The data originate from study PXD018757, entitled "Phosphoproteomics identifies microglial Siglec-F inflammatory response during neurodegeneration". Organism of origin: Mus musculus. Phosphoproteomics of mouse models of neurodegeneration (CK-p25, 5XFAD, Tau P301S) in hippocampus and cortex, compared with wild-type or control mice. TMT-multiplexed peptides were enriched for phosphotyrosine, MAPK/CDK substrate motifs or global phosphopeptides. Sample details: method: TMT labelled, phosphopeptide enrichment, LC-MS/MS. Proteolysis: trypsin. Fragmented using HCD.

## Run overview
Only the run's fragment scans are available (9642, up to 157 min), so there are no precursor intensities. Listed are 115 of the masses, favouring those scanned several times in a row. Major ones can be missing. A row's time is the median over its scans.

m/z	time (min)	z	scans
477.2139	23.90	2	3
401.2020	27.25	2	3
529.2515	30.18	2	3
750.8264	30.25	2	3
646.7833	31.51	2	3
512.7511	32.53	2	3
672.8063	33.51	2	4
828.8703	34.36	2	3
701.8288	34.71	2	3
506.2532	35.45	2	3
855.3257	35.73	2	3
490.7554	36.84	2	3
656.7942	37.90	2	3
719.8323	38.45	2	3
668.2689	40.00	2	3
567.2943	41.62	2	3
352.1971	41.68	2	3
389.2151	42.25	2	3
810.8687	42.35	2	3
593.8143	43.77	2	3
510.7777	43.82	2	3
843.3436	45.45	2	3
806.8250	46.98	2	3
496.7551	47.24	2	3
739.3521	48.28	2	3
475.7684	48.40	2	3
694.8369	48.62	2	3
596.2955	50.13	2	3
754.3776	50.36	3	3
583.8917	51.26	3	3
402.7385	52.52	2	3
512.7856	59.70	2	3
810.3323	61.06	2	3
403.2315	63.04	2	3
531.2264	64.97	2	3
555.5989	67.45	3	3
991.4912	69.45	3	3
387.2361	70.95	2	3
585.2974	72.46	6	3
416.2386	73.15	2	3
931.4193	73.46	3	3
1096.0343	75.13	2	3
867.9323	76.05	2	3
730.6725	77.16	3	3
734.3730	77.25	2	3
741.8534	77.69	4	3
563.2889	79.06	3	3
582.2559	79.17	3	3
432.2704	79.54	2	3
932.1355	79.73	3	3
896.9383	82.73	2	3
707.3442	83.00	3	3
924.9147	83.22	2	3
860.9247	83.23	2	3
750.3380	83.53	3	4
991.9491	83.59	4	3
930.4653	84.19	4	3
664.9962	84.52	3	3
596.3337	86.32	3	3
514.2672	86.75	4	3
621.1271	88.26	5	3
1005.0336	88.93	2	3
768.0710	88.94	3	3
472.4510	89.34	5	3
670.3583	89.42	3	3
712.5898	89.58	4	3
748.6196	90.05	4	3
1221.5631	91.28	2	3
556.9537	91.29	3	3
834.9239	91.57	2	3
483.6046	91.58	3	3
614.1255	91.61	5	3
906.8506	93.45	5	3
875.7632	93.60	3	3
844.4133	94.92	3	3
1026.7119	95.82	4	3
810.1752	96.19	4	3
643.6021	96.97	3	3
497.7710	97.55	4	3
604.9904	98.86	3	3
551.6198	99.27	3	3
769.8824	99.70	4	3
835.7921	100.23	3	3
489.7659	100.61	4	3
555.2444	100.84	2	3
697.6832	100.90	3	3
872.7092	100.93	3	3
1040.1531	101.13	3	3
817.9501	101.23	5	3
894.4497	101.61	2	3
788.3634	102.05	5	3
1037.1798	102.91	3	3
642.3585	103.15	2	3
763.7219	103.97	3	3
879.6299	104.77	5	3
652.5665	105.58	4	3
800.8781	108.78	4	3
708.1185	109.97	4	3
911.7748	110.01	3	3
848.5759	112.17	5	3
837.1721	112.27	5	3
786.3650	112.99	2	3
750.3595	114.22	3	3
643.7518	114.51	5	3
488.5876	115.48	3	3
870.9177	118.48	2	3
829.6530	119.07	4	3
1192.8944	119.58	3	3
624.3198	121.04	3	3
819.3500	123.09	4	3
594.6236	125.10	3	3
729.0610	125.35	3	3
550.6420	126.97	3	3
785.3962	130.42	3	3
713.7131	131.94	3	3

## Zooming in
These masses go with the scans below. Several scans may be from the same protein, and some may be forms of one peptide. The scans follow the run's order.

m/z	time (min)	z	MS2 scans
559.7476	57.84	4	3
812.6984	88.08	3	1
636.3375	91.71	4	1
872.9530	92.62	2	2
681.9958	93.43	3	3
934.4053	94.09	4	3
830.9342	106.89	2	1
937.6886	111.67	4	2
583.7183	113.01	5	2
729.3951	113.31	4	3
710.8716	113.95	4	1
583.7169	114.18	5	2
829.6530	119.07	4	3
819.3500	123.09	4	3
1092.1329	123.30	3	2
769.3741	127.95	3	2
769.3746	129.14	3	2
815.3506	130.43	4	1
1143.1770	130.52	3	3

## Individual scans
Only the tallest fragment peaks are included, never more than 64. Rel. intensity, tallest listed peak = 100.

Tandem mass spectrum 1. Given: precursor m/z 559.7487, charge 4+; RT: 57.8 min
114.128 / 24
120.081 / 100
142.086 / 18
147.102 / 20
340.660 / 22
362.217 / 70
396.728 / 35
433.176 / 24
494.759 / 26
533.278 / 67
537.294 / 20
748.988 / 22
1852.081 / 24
Fragment assignments: [(362.217, "y6^2"), (533.278, "b3"), (396.728, "y7-H3PO4^2"), (537.294, "y10-H3PO4^2"), (120.081, "imm(F)")]
Interpretation: [TMT6plex]-STDM[Oxidation]GFT[Phospho]PPSS[Phospho]PPTRPR
Confidence in the match: 85%
Source protein: Kinesin-like protein KIF21B (Kif21b, Q9QXL1)

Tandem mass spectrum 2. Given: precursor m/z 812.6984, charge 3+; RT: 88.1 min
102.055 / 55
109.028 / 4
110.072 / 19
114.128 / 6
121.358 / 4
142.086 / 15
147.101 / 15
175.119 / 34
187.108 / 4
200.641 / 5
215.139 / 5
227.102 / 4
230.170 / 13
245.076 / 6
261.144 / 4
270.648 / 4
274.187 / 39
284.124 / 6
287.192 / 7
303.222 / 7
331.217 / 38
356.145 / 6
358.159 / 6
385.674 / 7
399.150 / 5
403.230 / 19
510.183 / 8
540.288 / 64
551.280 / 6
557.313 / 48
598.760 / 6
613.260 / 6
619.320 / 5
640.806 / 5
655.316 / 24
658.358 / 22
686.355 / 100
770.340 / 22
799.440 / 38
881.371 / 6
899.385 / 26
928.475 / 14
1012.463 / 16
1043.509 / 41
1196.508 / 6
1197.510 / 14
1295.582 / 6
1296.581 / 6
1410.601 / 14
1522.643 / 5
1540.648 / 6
Fragment assignments: [(175.119, "y1"), (274.187, "y2"), (403.230, "y3"), (540.288, "y4"), (270.648, "y4^2"), (655.316, "y5"), (770.340, "y6"), (385.674, "y6^2"), (899.385, "y7"), (1012.463, "y8"), (331.217, "b1"), (557.313, "b3"), (686.355, "b4"), (799.440, "b5"), (928.475, "b6"), (1043.509, "b7"), (881.371, "y7-H2O"), (1196.508, "y10-H3PO4"), (598.760, "y10-H3PO4^2"), (1295.582, "y11-H3PO4"), (1410.601, "y12-H3PO4"), (303.222, "a1"), (658.358, "a4"), (227.102, "int PE"), (245.076, "int ED"), (356.145, "int PEE"), (358.159, "int LED"), (102.055, "imm(E)"), (110.072, "imm(H)"), (230.170, "cleaved tag"), (1296.581, "y11-H3PO4 isotope")]
Interpretation: [TMT6plex]-TPEELEDVS[Phospho]DLEDDHEVR
Confidence in the match: 90%
Source protein: Catenin alpha-3 (Ctnna3, Q65CL1)

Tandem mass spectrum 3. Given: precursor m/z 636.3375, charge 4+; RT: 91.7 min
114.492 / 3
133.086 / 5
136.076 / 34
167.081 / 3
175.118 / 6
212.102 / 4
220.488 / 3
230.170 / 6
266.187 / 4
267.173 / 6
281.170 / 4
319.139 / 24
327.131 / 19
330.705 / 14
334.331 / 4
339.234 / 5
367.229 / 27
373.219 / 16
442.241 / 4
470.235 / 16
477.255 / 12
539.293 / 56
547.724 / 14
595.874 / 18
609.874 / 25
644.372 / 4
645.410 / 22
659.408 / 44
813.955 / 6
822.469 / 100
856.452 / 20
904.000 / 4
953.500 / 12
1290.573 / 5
Fragment assignments: [(175.118, "y1"), (373.219, "y3"), (319.139, "y5^2"), (609.874, "b9^2"), (659.408, "b10^2"), (822.469, "b13^2"), (904.000, "b14^2"), (442.241, "y4-H3PO4"), (539.293, "y5-H3PO4"), (813.955, "b13-NH3^2"), (212.102, "int PN"), (327.131, "int PND"), (136.076, "imm(Y)"), (230.170, "cleaved tag")]
Interpretation: [TMT6plex]-TLEPVRPPVVPNDYVPS[Phospho]PTR
Confidence in the match: 90%
Source protein: Abl interactor 2 (Abi2, P62484)

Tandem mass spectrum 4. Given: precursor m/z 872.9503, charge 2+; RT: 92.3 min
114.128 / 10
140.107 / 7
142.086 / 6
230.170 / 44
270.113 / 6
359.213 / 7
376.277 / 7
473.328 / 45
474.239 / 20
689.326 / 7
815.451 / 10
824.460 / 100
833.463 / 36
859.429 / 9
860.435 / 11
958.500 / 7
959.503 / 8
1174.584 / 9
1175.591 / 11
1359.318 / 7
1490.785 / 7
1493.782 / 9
Fragment assignments: [(376.277, "y1"), (473.328, "y2"), (359.213, "b1"), (474.239, "b2"), (689.326, "b5"), (859.429, "b7"), (958.500, "b8"), (1174.584, "b10-H3PO4"), (230.170, "cleaved tag"), (959.503, "b8 isotope"), (1175.591, "b10-H3PO4 isotope")]
Interpretation: [TMT6plex]-EDGGTLGVFS[Phospho]PK[TMT6plex]
Confidence in the match: 99%
Source protein: Kinesin-like protein KIF1A (Kif1a, P33173) (or a close relative)

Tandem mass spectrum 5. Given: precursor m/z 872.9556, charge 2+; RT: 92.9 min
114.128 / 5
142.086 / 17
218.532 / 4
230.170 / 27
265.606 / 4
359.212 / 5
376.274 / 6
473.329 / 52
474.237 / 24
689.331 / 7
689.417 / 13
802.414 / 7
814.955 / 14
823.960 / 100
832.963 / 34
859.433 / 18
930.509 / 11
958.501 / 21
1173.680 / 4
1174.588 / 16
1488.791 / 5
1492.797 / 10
Same precursor as scan 4. Recurring here: that scan's b1, b2, b5, b7, b8, y1 and y2.
Fragment assignments: [(376.274, "y1"), (473.329, "y2"), (359.212, "b1"), (474.237, "b2"), (689.331, "b5"), (802.414, "b6"), (859.433, "b7"), (958.501, "b8"), (689.417, "y4-H3PO4"), (1173.680, "y10-H3PO4"), (1174.588, "b10-H3PO4"), (930.509, "a8"), (823.960, "precursor-H3PO4^2"), (230.170, "cleaved tag")]
Interpretation: [TMT6plex]-EDGGTLGVFS[Phospho]PK[TMT6plex]
Confidence in the match: 90%
Source protein: Kinesin-like protein KIF1A (Kif1a, P33173) (or a close relative)

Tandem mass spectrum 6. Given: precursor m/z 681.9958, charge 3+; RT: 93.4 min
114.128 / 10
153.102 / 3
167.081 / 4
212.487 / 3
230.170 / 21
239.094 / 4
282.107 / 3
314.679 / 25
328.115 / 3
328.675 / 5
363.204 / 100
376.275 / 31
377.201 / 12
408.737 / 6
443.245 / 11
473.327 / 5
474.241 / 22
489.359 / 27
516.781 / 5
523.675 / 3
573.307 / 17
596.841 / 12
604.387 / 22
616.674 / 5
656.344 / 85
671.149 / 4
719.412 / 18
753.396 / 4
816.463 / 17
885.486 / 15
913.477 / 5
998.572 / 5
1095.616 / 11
Fragment assignments: [(376.275, "y1"), (489.359, "y2"), (604.387, "y3"), (719.412, "y4"), (816.463, "y5"), (408.737, "y5^2"), (474.241, "b2"), (573.307, "b3"), (885.486, "y6-H3PO4"), (443.245, "y6-H3PO4^2"), (998.572, "y7-H3PO4"), (1095.616, "y8-H3PO4"), (596.841, "y9-H3PO4^2"), (656.344, "b4-H3PO4"), (753.396, "b5-H3PO4"), (328.115, "int PDD"), (230.170, "cleaved tag")]
Interpretation: [TMT6plex]-EDVT[Phospho]PPLS[Phospho]PDDLK[TMT6plex]
Confidence in the match: 99%
Source protein: Microtubule cross-linking factor 1 (Mtcl1, Q3UHU5)

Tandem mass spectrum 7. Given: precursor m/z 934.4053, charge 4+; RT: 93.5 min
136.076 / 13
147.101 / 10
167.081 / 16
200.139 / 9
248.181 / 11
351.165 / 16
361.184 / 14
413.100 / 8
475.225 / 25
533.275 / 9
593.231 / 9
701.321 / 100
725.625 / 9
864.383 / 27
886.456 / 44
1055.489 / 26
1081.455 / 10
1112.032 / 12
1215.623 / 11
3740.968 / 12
Fragment assignments: [(361.184, "y3"), (475.225, "y4"), (701.321, "y6"), (351.165, "y6^2"), (864.383, "y7"), (886.456, "b6"), (1215.623, "b9-H3PO4"), (136.076, "imm(Y)")]
Interpretation: [TMT6plex]-NLNNSNLFS[Phospho]PVNHDSEDLAS[Phospho]PSEYPENGER
Confidence in the match: 30%
Other possibilities: [TMT6plex]-NLNNSNLFS[Phospho]PVNHDSEDLASPS[Phospho]EYPENGER (prob. 10%); [TMT6plex]-NLNNSNLFS[Phospho]PVNHDS[Phospho]EDLASPSEYPENGER (prob. 5%); [TMT6plex]-NLNNSNLFSPVNHDSEDLAS[Phospho]PS[Phospho]EYPENGER (prob. 5%)
Same sequence; the site is what is uncertain.
Source protein: Nuclear pore complex protein Nup98-Nup96 (Nup98, Q6PFD9), if the peptide is right

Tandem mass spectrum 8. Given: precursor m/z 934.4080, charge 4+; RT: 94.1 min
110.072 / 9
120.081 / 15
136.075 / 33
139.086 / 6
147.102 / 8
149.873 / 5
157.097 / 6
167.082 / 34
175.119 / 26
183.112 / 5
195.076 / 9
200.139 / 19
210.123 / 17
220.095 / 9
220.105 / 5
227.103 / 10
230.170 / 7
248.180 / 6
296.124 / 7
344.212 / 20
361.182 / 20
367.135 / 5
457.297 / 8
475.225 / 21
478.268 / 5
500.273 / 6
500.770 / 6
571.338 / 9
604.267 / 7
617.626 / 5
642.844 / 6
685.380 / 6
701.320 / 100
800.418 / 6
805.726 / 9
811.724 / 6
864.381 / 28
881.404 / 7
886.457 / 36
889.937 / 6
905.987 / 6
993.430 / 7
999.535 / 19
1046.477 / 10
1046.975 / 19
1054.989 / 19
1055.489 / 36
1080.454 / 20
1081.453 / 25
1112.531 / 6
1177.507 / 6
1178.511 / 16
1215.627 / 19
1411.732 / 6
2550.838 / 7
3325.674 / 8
Fragment assignments: [(175.119, "y1"), (361.182, "y3"), (475.225, "y4"), (604.267, "y5"), (701.320, "y6"), (864.381, "y7"), (993.430, "y8"), (1080.454, "y9"), (1177.507, "y10"), (344.212, "b1"), (457.297, "b2"), (571.338, "b3"), (685.380, "b4"), (886.457, "b6"), (999.535, "b7"), (1046.477, "b16^2"), (1215.627, "b9-H3PO4"), (1054.989, "b17-H3PO4^2"), (227.103, "int PE"), (367.135, "int NHD"), (110.072, "imm(H)"), (120.081, "imm(F)"), (136.075, "imm(Y)"), (230.170, "cleaved tag"), (1046.975, "b16^2 isotope"), (1055.489, "b17-H3PO4^2 isotope"), (1081.453, "y9 isotope")]
Interpretation: [TMT6plex]-NLNNSNLFS[Phospho]PVNHDSEDLAS[Phospho]PSEYPENGER
Confidence in the match: 80%
Other possibilities: [TMT6plex]-NLNNSNLFSPVNHDS[Phospho]EDLAS[Phospho]PSEYPENGER (prob. 5%)
Same sequence; the site is what is uncertain.
Source protein: Nuclear pore complex protein Nup98-Nup96 (Nup98, Q6PFD9)

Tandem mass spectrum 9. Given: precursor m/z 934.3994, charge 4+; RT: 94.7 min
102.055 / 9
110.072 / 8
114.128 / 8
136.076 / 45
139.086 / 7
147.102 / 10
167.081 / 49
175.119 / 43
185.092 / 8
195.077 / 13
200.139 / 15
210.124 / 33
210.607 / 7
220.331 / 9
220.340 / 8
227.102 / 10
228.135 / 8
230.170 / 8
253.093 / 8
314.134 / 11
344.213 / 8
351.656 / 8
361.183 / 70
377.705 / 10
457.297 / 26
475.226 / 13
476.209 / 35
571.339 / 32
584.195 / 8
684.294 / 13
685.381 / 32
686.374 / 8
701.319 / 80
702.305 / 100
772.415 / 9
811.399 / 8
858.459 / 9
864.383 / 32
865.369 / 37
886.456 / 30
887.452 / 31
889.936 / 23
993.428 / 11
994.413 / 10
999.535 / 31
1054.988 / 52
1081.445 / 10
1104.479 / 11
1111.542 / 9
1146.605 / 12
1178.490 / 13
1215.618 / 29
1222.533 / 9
Fragment assignments: [(175.119, "y1"), (361.183, "y3"), (475.226, "y4"), (701.319, "y6"), (864.383, "y7"), (993.428, "y8"), (344.213, "b1"), (457.297, "b2"), (571.339, "b3"), (685.381, "b4"), (772.415, "b5"), (886.456, "b6"), (999.535, "b7"), (1146.605, "b8"), (684.294, "y6-NH3"), (1215.618, "b9-H3PO4"), (1054.988, "b17-H3PO4^2"), (1111.542, "b18-H3PO4^2"), (858.459, "a6"), (167.081, "int PS-H2O"), (185.092, "int PS"), (200.139, "int LN-CO"), (227.102, "int PE"), (228.135, "int LN"), (253.093, "int HD"), (314.134, "int PSE"), (102.055, "imm(E)"), (110.072, "imm(H)"), (136.076, "imm(Y)"), (230.170, "cleaved tag"), (887.452, "b6 isotope")]
Interpretation: [TMT6plex]-NLNNSNLFS[Phospho]PVNHDSEDLAS[Phospho]PSEYPENGER
Confidence in the match: 55%
Other possibilities: [TMT6plex]-NLNNSNLFS[Phospho]PVNHDSEDLASPS[Phospho]EYPENGER (prob. 25%); [TMT6plex]-NLNNSNLFSPVNHDS[Phospho]EDLAS[Phospho]PSEYPENGER (prob. 10%)
Same sequence; the site is what is uncertain.
Source protein: Nuclear pore complex protein Nup98-Nup96 (Nup98, Q6PFD9)

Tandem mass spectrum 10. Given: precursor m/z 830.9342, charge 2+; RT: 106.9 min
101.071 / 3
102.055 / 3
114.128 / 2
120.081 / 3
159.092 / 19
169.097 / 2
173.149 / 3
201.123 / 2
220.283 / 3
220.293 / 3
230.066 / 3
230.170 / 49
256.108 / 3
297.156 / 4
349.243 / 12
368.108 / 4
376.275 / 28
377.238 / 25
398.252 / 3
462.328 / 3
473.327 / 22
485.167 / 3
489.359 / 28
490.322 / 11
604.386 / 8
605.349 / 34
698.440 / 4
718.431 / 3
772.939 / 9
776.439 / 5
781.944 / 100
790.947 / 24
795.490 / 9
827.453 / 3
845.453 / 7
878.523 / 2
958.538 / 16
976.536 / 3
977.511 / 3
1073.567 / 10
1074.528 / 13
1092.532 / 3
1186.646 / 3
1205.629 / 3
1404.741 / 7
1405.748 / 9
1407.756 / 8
Fragment assignments: [(376.275, "y1"), (489.359, "y2"), (604.386, "y3"), (776.439, "y5"), (377.238, "b1"), (490.322, "b2"), (605.349, "b3"), (718.431, "b4"), (845.453, "y6-H3PO4"), (958.538, "y7-H3PO4"), (1073.567, "y8-H3PO4"), (1186.646, "y9-H3PO4"), (1074.528, "b8-H3PO4"), (349.243, "a1"), (462.328, "a2"), (781.944, "precursor-H3PO4^2"), (120.081, "imm(F)"), (230.170, "cleaved tag")]
Interpretation: [TMT6plex]-FIDLS[Phospho]GDDIK[TMT6plex]
Confidence in the match: 99%
Source protein: Synapse differentiation-inducing gene protein 1 (Syndig1, A2ANU3)

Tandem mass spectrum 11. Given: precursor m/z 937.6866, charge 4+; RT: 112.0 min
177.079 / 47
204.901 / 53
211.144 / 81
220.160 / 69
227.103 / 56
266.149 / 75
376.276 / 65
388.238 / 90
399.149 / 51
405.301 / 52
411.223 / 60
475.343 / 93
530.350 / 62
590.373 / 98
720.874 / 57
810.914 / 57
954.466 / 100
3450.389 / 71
Fragment assignments: [(376.276, "y1"), (475.343, "y2"), (590.373, "y3"), (720.874, "y11^2"), (388.238, "b2"), (954.466, "b8"), (211.144, "int PL"), (227.103, "int EP"), (266.149, "int APP"), (399.149, "int GDEP"), (411.223, "int EPLA")]
Interpretation: [TMT6plex]-SAPPAGDEPLAETESES[Phospho]EAELAGFS[Phospho]PVVDVK[TMT6plex] at M+1
Confidence in the match: 20%
Other possibilities: [TMT6plex]-SAPPAGDEPLAETES[Phospho]ESEAELAGFS[Phospho]PVVDVK[TMT6plex] at M+1 (prob. 20%); [TMT6plex]-SAPPAGDEPLAET[Phospho]ESESEAELAGFS[Phospho]PVVDVK[TMT6plex] at M+1 (prob. 10%); [TMT6plex]-SAPPAGDEPLAETES[Phospho]ES[Phospho]EAELAGFSPVVDVK[TMT6plex] at M+1 (prob. 5%)
Same sequence; the site is what is uncertain.
Source protein: Reticulophagy regulator 2 (Retreg2, Q6NS82), if the peptide is right

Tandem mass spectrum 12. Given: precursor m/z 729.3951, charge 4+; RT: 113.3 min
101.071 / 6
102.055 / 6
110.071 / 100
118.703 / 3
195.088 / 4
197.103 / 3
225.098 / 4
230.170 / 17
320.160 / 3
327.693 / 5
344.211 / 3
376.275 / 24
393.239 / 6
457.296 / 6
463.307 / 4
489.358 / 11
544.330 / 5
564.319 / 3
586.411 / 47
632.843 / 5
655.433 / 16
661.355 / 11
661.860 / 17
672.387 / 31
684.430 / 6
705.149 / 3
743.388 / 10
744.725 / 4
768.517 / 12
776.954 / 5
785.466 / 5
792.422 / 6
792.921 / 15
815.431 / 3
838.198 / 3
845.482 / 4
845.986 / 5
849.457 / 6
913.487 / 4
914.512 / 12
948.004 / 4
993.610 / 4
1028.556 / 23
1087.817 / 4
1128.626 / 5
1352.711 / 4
Fragment assignments: [(376.275, "y1"), (489.358, "y2"), (586.411, "y3"), (344.211, "b1"), (457.296, "b2"), (544.330, "b3"), (672.387, "b4"), (785.466, "b5"), (914.512, "b6"), (1028.556, "b7"), (632.843, "b9^2"), (661.355, "b10^2"), (792.422, "b12^2"), (655.433, "y4-H3PO4"), (768.517, "y5-H3PO4"), (849.457, "y5-NH3"), (776.954, "y12-H3PO4^2"), (845.482, "y13-H3PO4^2"), (948.004, "b15-NH3^2"), (195.088, "int HG"), (197.103, "int SH-CO"), (225.098, "int SH"), (320.160, "int GYV"), (101.071, "imm(Q)"), (102.055, "imm(E)"), (110.071, "imm(H)"), (230.170, "cleaved tag"), (661.860, "b10^2 isotope"), (845.986, "y13-H3PO4^2 isotope")]
Interpretation: [TMT6plex]-NLSQIENVHGYVLQSHIS[Phospho]PLK[TMT6plex]
Confidence in the match: 99%
Source protein: Disks large homolog 2 (Dlg2, Q91XM9)

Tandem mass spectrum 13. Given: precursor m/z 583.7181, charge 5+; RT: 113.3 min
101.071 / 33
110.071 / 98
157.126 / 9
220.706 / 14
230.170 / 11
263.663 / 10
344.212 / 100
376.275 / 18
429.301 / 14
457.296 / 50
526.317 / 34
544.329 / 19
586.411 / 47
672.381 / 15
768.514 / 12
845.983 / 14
Same neutral mass as scan 12, at another charge and at about the same time. The peaks in common include that scan's b1, b2, b3, b4, y1 and y3.
Fragment assignments: [(376.275, "y1"), (586.411, "y3"), (344.212, "b1"), (457.296, "b2"), (544.329, "b3"), (672.381, "b4"), (768.514, "y5-H3PO4"), (526.317, "b3-H2O"), (429.301, "a2"), (101.071, "imm(Q)"), (110.071, "imm(H)"), (230.170, "cleaved tag")]
Interpretation: [TMT6plex]-NLSQIENVHGYVLQSHIS[Phospho]PLK[TMT6plex]
Confidence in the match: 90%
Source protein: Disks large homolog 2 (Dlg2, Q91XM9)

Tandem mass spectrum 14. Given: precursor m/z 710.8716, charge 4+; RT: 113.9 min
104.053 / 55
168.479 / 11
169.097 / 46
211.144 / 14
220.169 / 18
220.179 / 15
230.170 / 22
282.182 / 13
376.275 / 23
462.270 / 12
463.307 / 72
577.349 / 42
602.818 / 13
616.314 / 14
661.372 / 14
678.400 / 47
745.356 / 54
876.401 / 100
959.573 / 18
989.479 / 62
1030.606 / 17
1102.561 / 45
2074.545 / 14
Fragment assignments: [(376.275, "y1"), (463.307, "y2"), (577.349, "y3"), (678.400, "y4"), (959.573, "y7"), (1030.606, "y8"), (616.314, "b3"), (745.356, "b4"), (876.401, "b5"), (989.479, "b6"), (1102.561, "b7"), (661.372, "y4-NH3"), (169.097, "int AP"), (211.144, "int PL"), (282.182, "int IAP"), (104.053, "imm(M)"), (230.170, "cleaved tag")]
Interpretation: [TMT6plex]-EQEEMLLMSS[Phospho]PLIAPAITNSK[TMT6plex]
Confidence in the match: 80%
Other possibilities: [TMT6plex]-EQEEMLLMS[Phospho]SPLIAPAITNSK[TMT6plex] (prob. 20%)
Same sequence; the site is what is uncertain.
Source protein: G protein-activated inward rectifier potassium channel 1 (Kcnj3, P63250)

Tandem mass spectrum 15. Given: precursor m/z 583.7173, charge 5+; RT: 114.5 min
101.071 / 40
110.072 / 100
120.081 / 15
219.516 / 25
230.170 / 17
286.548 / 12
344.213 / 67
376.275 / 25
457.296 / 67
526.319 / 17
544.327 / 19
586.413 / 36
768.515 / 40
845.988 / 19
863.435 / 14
Same neutral mass as scan 12, at another charge. Recurring here: that scan's b1, b2, b3, y1 and y3.
Fragment assignments: [(376.275, "y1"), (586.413, "y3"), (344.213, "b1"), (457.296, "b2"), (544.327, "b3"), (768.515, "y5-H3PO4"), (526.319, "b3-H2O"), (101.071, "imm(Q)"), (110.072, "imm(H)"), (230.170, "cleaved tag")]
Interpretation: [TMT6plex]-NLSQIENVHGYVLQSHIS[Phospho]PLK[TMT6plex]
Confidence in the match: 90%
Source protein: Disks large homolog 2 (Dlg2, Q91XM9)

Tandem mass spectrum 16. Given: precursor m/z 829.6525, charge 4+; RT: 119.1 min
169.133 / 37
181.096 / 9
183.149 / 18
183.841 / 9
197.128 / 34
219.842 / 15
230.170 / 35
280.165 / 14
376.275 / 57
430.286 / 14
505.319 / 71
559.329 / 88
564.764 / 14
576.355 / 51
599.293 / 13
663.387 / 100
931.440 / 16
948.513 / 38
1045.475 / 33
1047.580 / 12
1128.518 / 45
Fragment assignments: [(376.275, "y1"), (505.319, "y2"), (576.355, "y3"), (663.387, "y4"), (948.513, "y7"), (1047.580, "y8"), (430.286, "b2"), (559.329, "b3"), (931.440, "b6"), (1045.475, "b7"), (280.165, "y3-NH3^2"), (1128.518, "b8-H3PO4"), (169.133, "int PV-CO"), (197.128, "int PV"), (230.170, "cleaved tag")]
Interpretation: [TMT6plex]-SLEPC[Carbamidomethyl]DNT[Phospho]PIIDNIT[Phospho]PVVDGISAEK[TMT6plex]
Confidence in the match: 90%
Source protein: Kinesin heavy chain isoform 5C (Kif5c, P28738)

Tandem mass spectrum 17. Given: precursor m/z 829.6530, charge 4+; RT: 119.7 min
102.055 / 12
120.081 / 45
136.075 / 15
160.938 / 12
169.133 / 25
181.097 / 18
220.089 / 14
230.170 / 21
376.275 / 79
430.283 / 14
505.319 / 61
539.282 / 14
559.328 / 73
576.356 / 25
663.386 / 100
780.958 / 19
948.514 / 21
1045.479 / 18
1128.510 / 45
The same precursor as scan 16. Shared peaks include that scan's b2, b3, b7, y1, y2, y3, y4 and y7.
Fragment assignments: [(376.275, "y1"), (505.319, "y2"), (576.356, "y3"), (663.386, "y4"), (948.514, "y7"), (430.283, "b2"), (559.328, "b3"), (1045.479, "b7"), (1128.510, "b8-H3PO4"), (102.055, "imm(E)"), (230.170, "cleaved tag")]
Interpretation: [TMT6plex]-SLEPC[Carbamidomethyl]DNT[Phospho]PIIDNIT[Phospho]PVVDGISAEK[TMT6plex]
Confidence in the match: 90%
Source protein: Kinesin heavy chain isoform 5C (Kif5c, P28738)

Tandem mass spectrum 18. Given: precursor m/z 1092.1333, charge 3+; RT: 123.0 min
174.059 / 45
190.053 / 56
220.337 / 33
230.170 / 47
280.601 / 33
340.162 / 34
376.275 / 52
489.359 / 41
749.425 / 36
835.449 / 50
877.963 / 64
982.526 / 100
Fragment assignments: [(376.275, "y1"), (489.359, "y2"), (835.449, "y5"), (982.526, "y6"), (190.053, "b1"), (340.162, "int PQN"), (230.170, "cleaved tag")]
Interpretation: [Acetyl]-M[Oxidation]EDSMDMDMS[Phospho]PLRPQNYLFGC[Carbamidomethyl]ELK[TMT6plex]
Confidence in the match: 15%
Other possibilities: [Acetyl]-MEDS[Phospho]M[Oxidation]DMDMSPLRPQNYLFGC[Carbamidomethyl]ELK[TMT6plex] (prob. 10%); [Acetyl]-MEDS[Phospho]MDM[Oxidation]DMSPLRPQNYLFGC[Carbamidomethyl]ELK[TMT6plex] (prob. 10%); [Acetyl]-MEDS[Phospho]MDMDM[Oxidation]SPLRPQNYLFGC[Carbamidomethyl]ELK[TMT6plex] (prob. 10%)
Same sequence; the site is what is uncertain.
Source protein: Nucleophosmin (Npm1, Q61937), if the peptide is right

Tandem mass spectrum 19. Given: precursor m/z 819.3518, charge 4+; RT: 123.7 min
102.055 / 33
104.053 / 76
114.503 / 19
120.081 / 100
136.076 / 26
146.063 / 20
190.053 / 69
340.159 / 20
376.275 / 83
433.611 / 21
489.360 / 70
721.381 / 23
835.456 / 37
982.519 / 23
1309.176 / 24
Fragment assignments: [(376.275, "y1"), (489.360, "y2"), (835.456, "y5"), (982.519, "y6"), (190.053, "b1"), (340.159, "int PQN"), (102.055, "imm(E)"), (104.053, "imm(M)"), (120.081, "imm(F)"), (136.076, "imm(Y)")]
Interpretation: [Acetyl]-M[Oxidation]EDSMDMDMS[Phospho]PLRPQNYLFGC[Carbamidomethyl]ELK[TMT6plex]
Confidence in the match: 35%
Other possibilities: [Acetyl]-M[Oxidation]EDS[Phospho]MDMDMSPLRPQNYLFGC[Carbamidomethyl]ELK[TMT6plex] (prob. 15%)
Same sequence; the site is what is uncertain.
Source protein: Nucleophosmin (Npm1, Q61937), if the peptide is right

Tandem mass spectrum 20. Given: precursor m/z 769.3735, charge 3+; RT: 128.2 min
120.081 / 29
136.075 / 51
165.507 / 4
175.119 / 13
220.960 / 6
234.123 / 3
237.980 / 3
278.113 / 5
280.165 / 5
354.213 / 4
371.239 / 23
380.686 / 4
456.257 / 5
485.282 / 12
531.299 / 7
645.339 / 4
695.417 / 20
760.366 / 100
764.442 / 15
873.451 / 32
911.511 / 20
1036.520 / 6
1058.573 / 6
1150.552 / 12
Fragment assignments: [(175.119, "y1"), (371.239, "y3"), (485.282, "y4"), (695.417, "y6"), (531.299, "b3"), (645.339, "b4"), (760.366, "b5"), (873.451, "b6"), (1036.520, "b7"), (1150.552, "b8"), (354.213, "y3-NH3"), (764.442, "y7-H3PO4"), (911.511, "y8-H3PO4"), (456.257, "y8-H3PO4^2"), (1058.573, "y9-H3PO4"), (278.113, "int YN"), (120.081, "imm(F)"), (136.075, "imm(Y)")]
Interpretation: [TMT6plex]-ATENDIYNFFS[Phospho]PLNPVR
Confidence in the match: 99%
Source protein: Heterogeneous nuclear ribonucleoprotein H (Hnrnph1, O35737) (or a close relative)

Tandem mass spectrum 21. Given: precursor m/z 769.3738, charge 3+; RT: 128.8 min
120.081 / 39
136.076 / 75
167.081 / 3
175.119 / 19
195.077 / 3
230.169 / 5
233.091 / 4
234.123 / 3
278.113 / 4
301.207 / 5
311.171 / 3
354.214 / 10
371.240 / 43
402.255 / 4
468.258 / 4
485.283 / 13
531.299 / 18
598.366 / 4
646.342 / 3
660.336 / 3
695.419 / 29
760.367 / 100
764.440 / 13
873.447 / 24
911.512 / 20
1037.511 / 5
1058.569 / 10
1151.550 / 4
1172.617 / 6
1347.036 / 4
The same precursor as scan 20. The peaks in common include that scan's b3, b5, b6, y1, y3, y4 and y6.
Fragment assignments: [(175.119, "y1"), (371.240, "y3"), (485.283, "y4"), (598.366, "y5"), (695.419, "y6"), (301.207, "b1"), (402.255, "b2"), (531.299, "b3"), (760.367, "b5"), (873.447, "b6"), (354.214, "y3-NH3"), (468.258, "y4-NH3"), (764.440, "y7-H3PO4"), (911.512, "y8-H3PO4"), (1058.569, "y9-H3PO4"), (1172.617, "y10-H3PO4"), (278.113, "int YN"), (311.171, "int NPV"), (120.081, "imm(F)"), (136.076, "imm(Y)"), (230.169, "cleaved tag")]
Interpretation: [TMT6plex]-ATENDIYNFFS[Phospho]PLNPVR
Confidence in the match: 99%
Source protein: Heterogeneous nuclear ribonucleoprotein H (Hnrnph1, O35737) (or a close relative)

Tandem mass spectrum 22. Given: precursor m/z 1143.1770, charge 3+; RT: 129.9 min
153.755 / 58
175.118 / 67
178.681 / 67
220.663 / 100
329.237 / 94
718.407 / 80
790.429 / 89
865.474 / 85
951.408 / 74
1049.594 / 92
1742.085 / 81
Fragment assignments: [(175.118, "y1"), (718.407, "y6"), (865.474, "y7"), (1049.594, "y9"), (329.237, "b1"), (790.429, "b5-H3PO4")]
Interpretation: [TMT6plex]-VYQTS[Phospho]PTDEDEEDDESSAAALFTSELLR
Confidence in the match: 50%
Other possibilities: [TMT6plex]-VYQT[Phospho]SPTDEDEEDDESSAAALFTSELLR (prob. 10%)
Same sequence; the site is what is uncertain.
Source protein: Traf2 and NCK-interacting protein kinase (Tnik, P83510), if the peptide is right

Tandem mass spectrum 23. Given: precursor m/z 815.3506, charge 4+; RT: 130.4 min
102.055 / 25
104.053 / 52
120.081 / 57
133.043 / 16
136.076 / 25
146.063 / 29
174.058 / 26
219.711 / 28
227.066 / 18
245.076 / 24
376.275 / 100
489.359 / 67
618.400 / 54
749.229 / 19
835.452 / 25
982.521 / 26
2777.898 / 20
Fragment assignments: [(376.275, "y1"), (489.359, "y2"), (618.400, "y3"), (835.452, "y5"), (982.521, "y6"), (174.058, "b1"), (146.063, "a1"), (227.066, "int ED-H2O"), (245.076, "int ED"), (102.055, "imm(E)"), (104.053, "imm(M)"), (120.081, "imm(F)"), (133.043, "imm(C(cam))"), (136.076, "imm(Y)")]
Interpretation: [Acetyl]-MEDSMDMDMS[Phospho]PLRPQNYLFGC[Carbamidomethyl]ELK[TMT6plex]
Confidence in the match: 65%
Other possibilities: [Acetyl]-MEDS[Phospho]MDMDMSPLRPQNYLFGC[Carbamidomethyl]ELK[TMT6plex] (prob. 20%)
Same sequence; the site is what is uncertain.
Source protein: Nucleophosmin (Npm1, Q61937)

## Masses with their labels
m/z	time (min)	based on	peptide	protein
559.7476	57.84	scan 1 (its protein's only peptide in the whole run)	[TMT6plex]-STDM[Oxidation]GFT[Phospho]PPSS[Phospho]PPTRPR	Kif21b (rests on one peptide)
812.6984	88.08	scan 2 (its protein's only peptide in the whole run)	[TMT6plex]-TPEELEDVS[Phospho]DLEDDHEVR	Ctnna3 (rests on one peptide)
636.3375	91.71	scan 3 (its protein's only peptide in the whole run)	[TMT6plex]-TLEPVRPPVVPNDYVPS[Phospho]PTR	Abi2 (rests on one peptide)
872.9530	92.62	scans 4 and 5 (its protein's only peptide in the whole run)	[TMT6plex]-EDGGTLGVFS[Phospho]PK[TMT6plex]	Kif1a (or a close relative) (rests on one peptide)
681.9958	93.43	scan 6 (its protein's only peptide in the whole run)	[TMT6plex]-EDVT[Phospho]PPLS[Phospho]PDDLK[TMT6plex]	Mtcl1 (rests on one peptide)
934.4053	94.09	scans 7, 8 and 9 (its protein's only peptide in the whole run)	[TMT6plex]-NLNNSNLFS[Phospho]PVNHDSEDLAS[Phospho]PSEYPENGER (site uncertain)	Nup98 (rests on one peptide)
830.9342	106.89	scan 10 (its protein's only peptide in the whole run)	[TMT6plex]-FIDLS[Phospho]GDDIK[TMT6plex]	Syndig1 (rests on one peptide)
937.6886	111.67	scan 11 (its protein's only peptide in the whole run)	[TMT6plex]-SAPPAGDEPLAETESES[Phospho]EAELAGFS[Phospho]PVVDVK[TMT6plex] at M+1 (only a guess)	Retreg2, if the peptide is right (rests on one peptide)
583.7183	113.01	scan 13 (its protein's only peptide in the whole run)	[TMT6plex]-NLSQIENVHGYVLQSHIS[Phospho]PLK[TMT6plex]	Dlg2 (rests on one peptide)
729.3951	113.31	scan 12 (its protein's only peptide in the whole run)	[TMT6plex]-NLSQIENVHGYVLQSHIS[Phospho]PLK[TMT6plex]	Dlg2 (rests on one peptide)
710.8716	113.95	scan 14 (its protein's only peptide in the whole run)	[TMT6plex]-EQEEMLLMSS[Phospho]PLIAPAITNSK[TMT6plex] (site uncertain)	Kcnj3 (rests on one peptide)
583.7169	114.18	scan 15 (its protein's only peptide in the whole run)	[TMT6plex]-NLSQIENVHGYVLQSHIS[Phospho]PLK[TMT6plex]	Dlg2 (rests on one peptide)
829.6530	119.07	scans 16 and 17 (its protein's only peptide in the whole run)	[TMT6plex]-SLEPC[Carbamidomethyl]DNT[Phospho]PIIDNIT[Phospho]PVVDGISAEK[TMT6plex]	Kif5c (rests on one peptide)
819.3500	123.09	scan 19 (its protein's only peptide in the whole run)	[Acetyl]-M[Oxidation]EDSMDMDMS[Phospho]PLRPQNYLFGC[Carbamidomethyl]ELK[TMT6plex] (only a guess)	Npm1, if the peptide is right (rests on one peptide)
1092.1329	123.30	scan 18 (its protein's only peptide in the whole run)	[Acetyl]-M[Oxidation]EDSMDMDMS[Phospho]PLRPQNYLFGC[Carbamidomethyl]ELK[TMT6plex] (only a guess)	Npm1, if the peptide is right (rests on one peptide)
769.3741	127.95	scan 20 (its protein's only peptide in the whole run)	[TMT6plex]-ATENDIYNFFS[Phospho]PLNPVR	Hnrnph1 (or a close relative) (rests on one peptide)
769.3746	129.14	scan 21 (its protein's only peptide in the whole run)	[TMT6plex]-ATENDIYNFFS[Phospho]PLNPVR	Hnrnph1 (or a close relative) (rests on one peptide)
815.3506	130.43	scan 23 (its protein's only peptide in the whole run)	[Acetyl]-MEDSMDMDMS[Phospho]PLRPQNYLFGC[Carbamidomethyl]ELK[TMT6plex] (site uncertain)	Npm1 (rests on one peptide)
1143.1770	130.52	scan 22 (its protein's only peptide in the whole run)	[TMT6plex]-VYQTS[Phospho]PTDEDEEDDESSAAALFTSELLR (only a guess)	Tnik, if the peptide is right (rests on one peptide)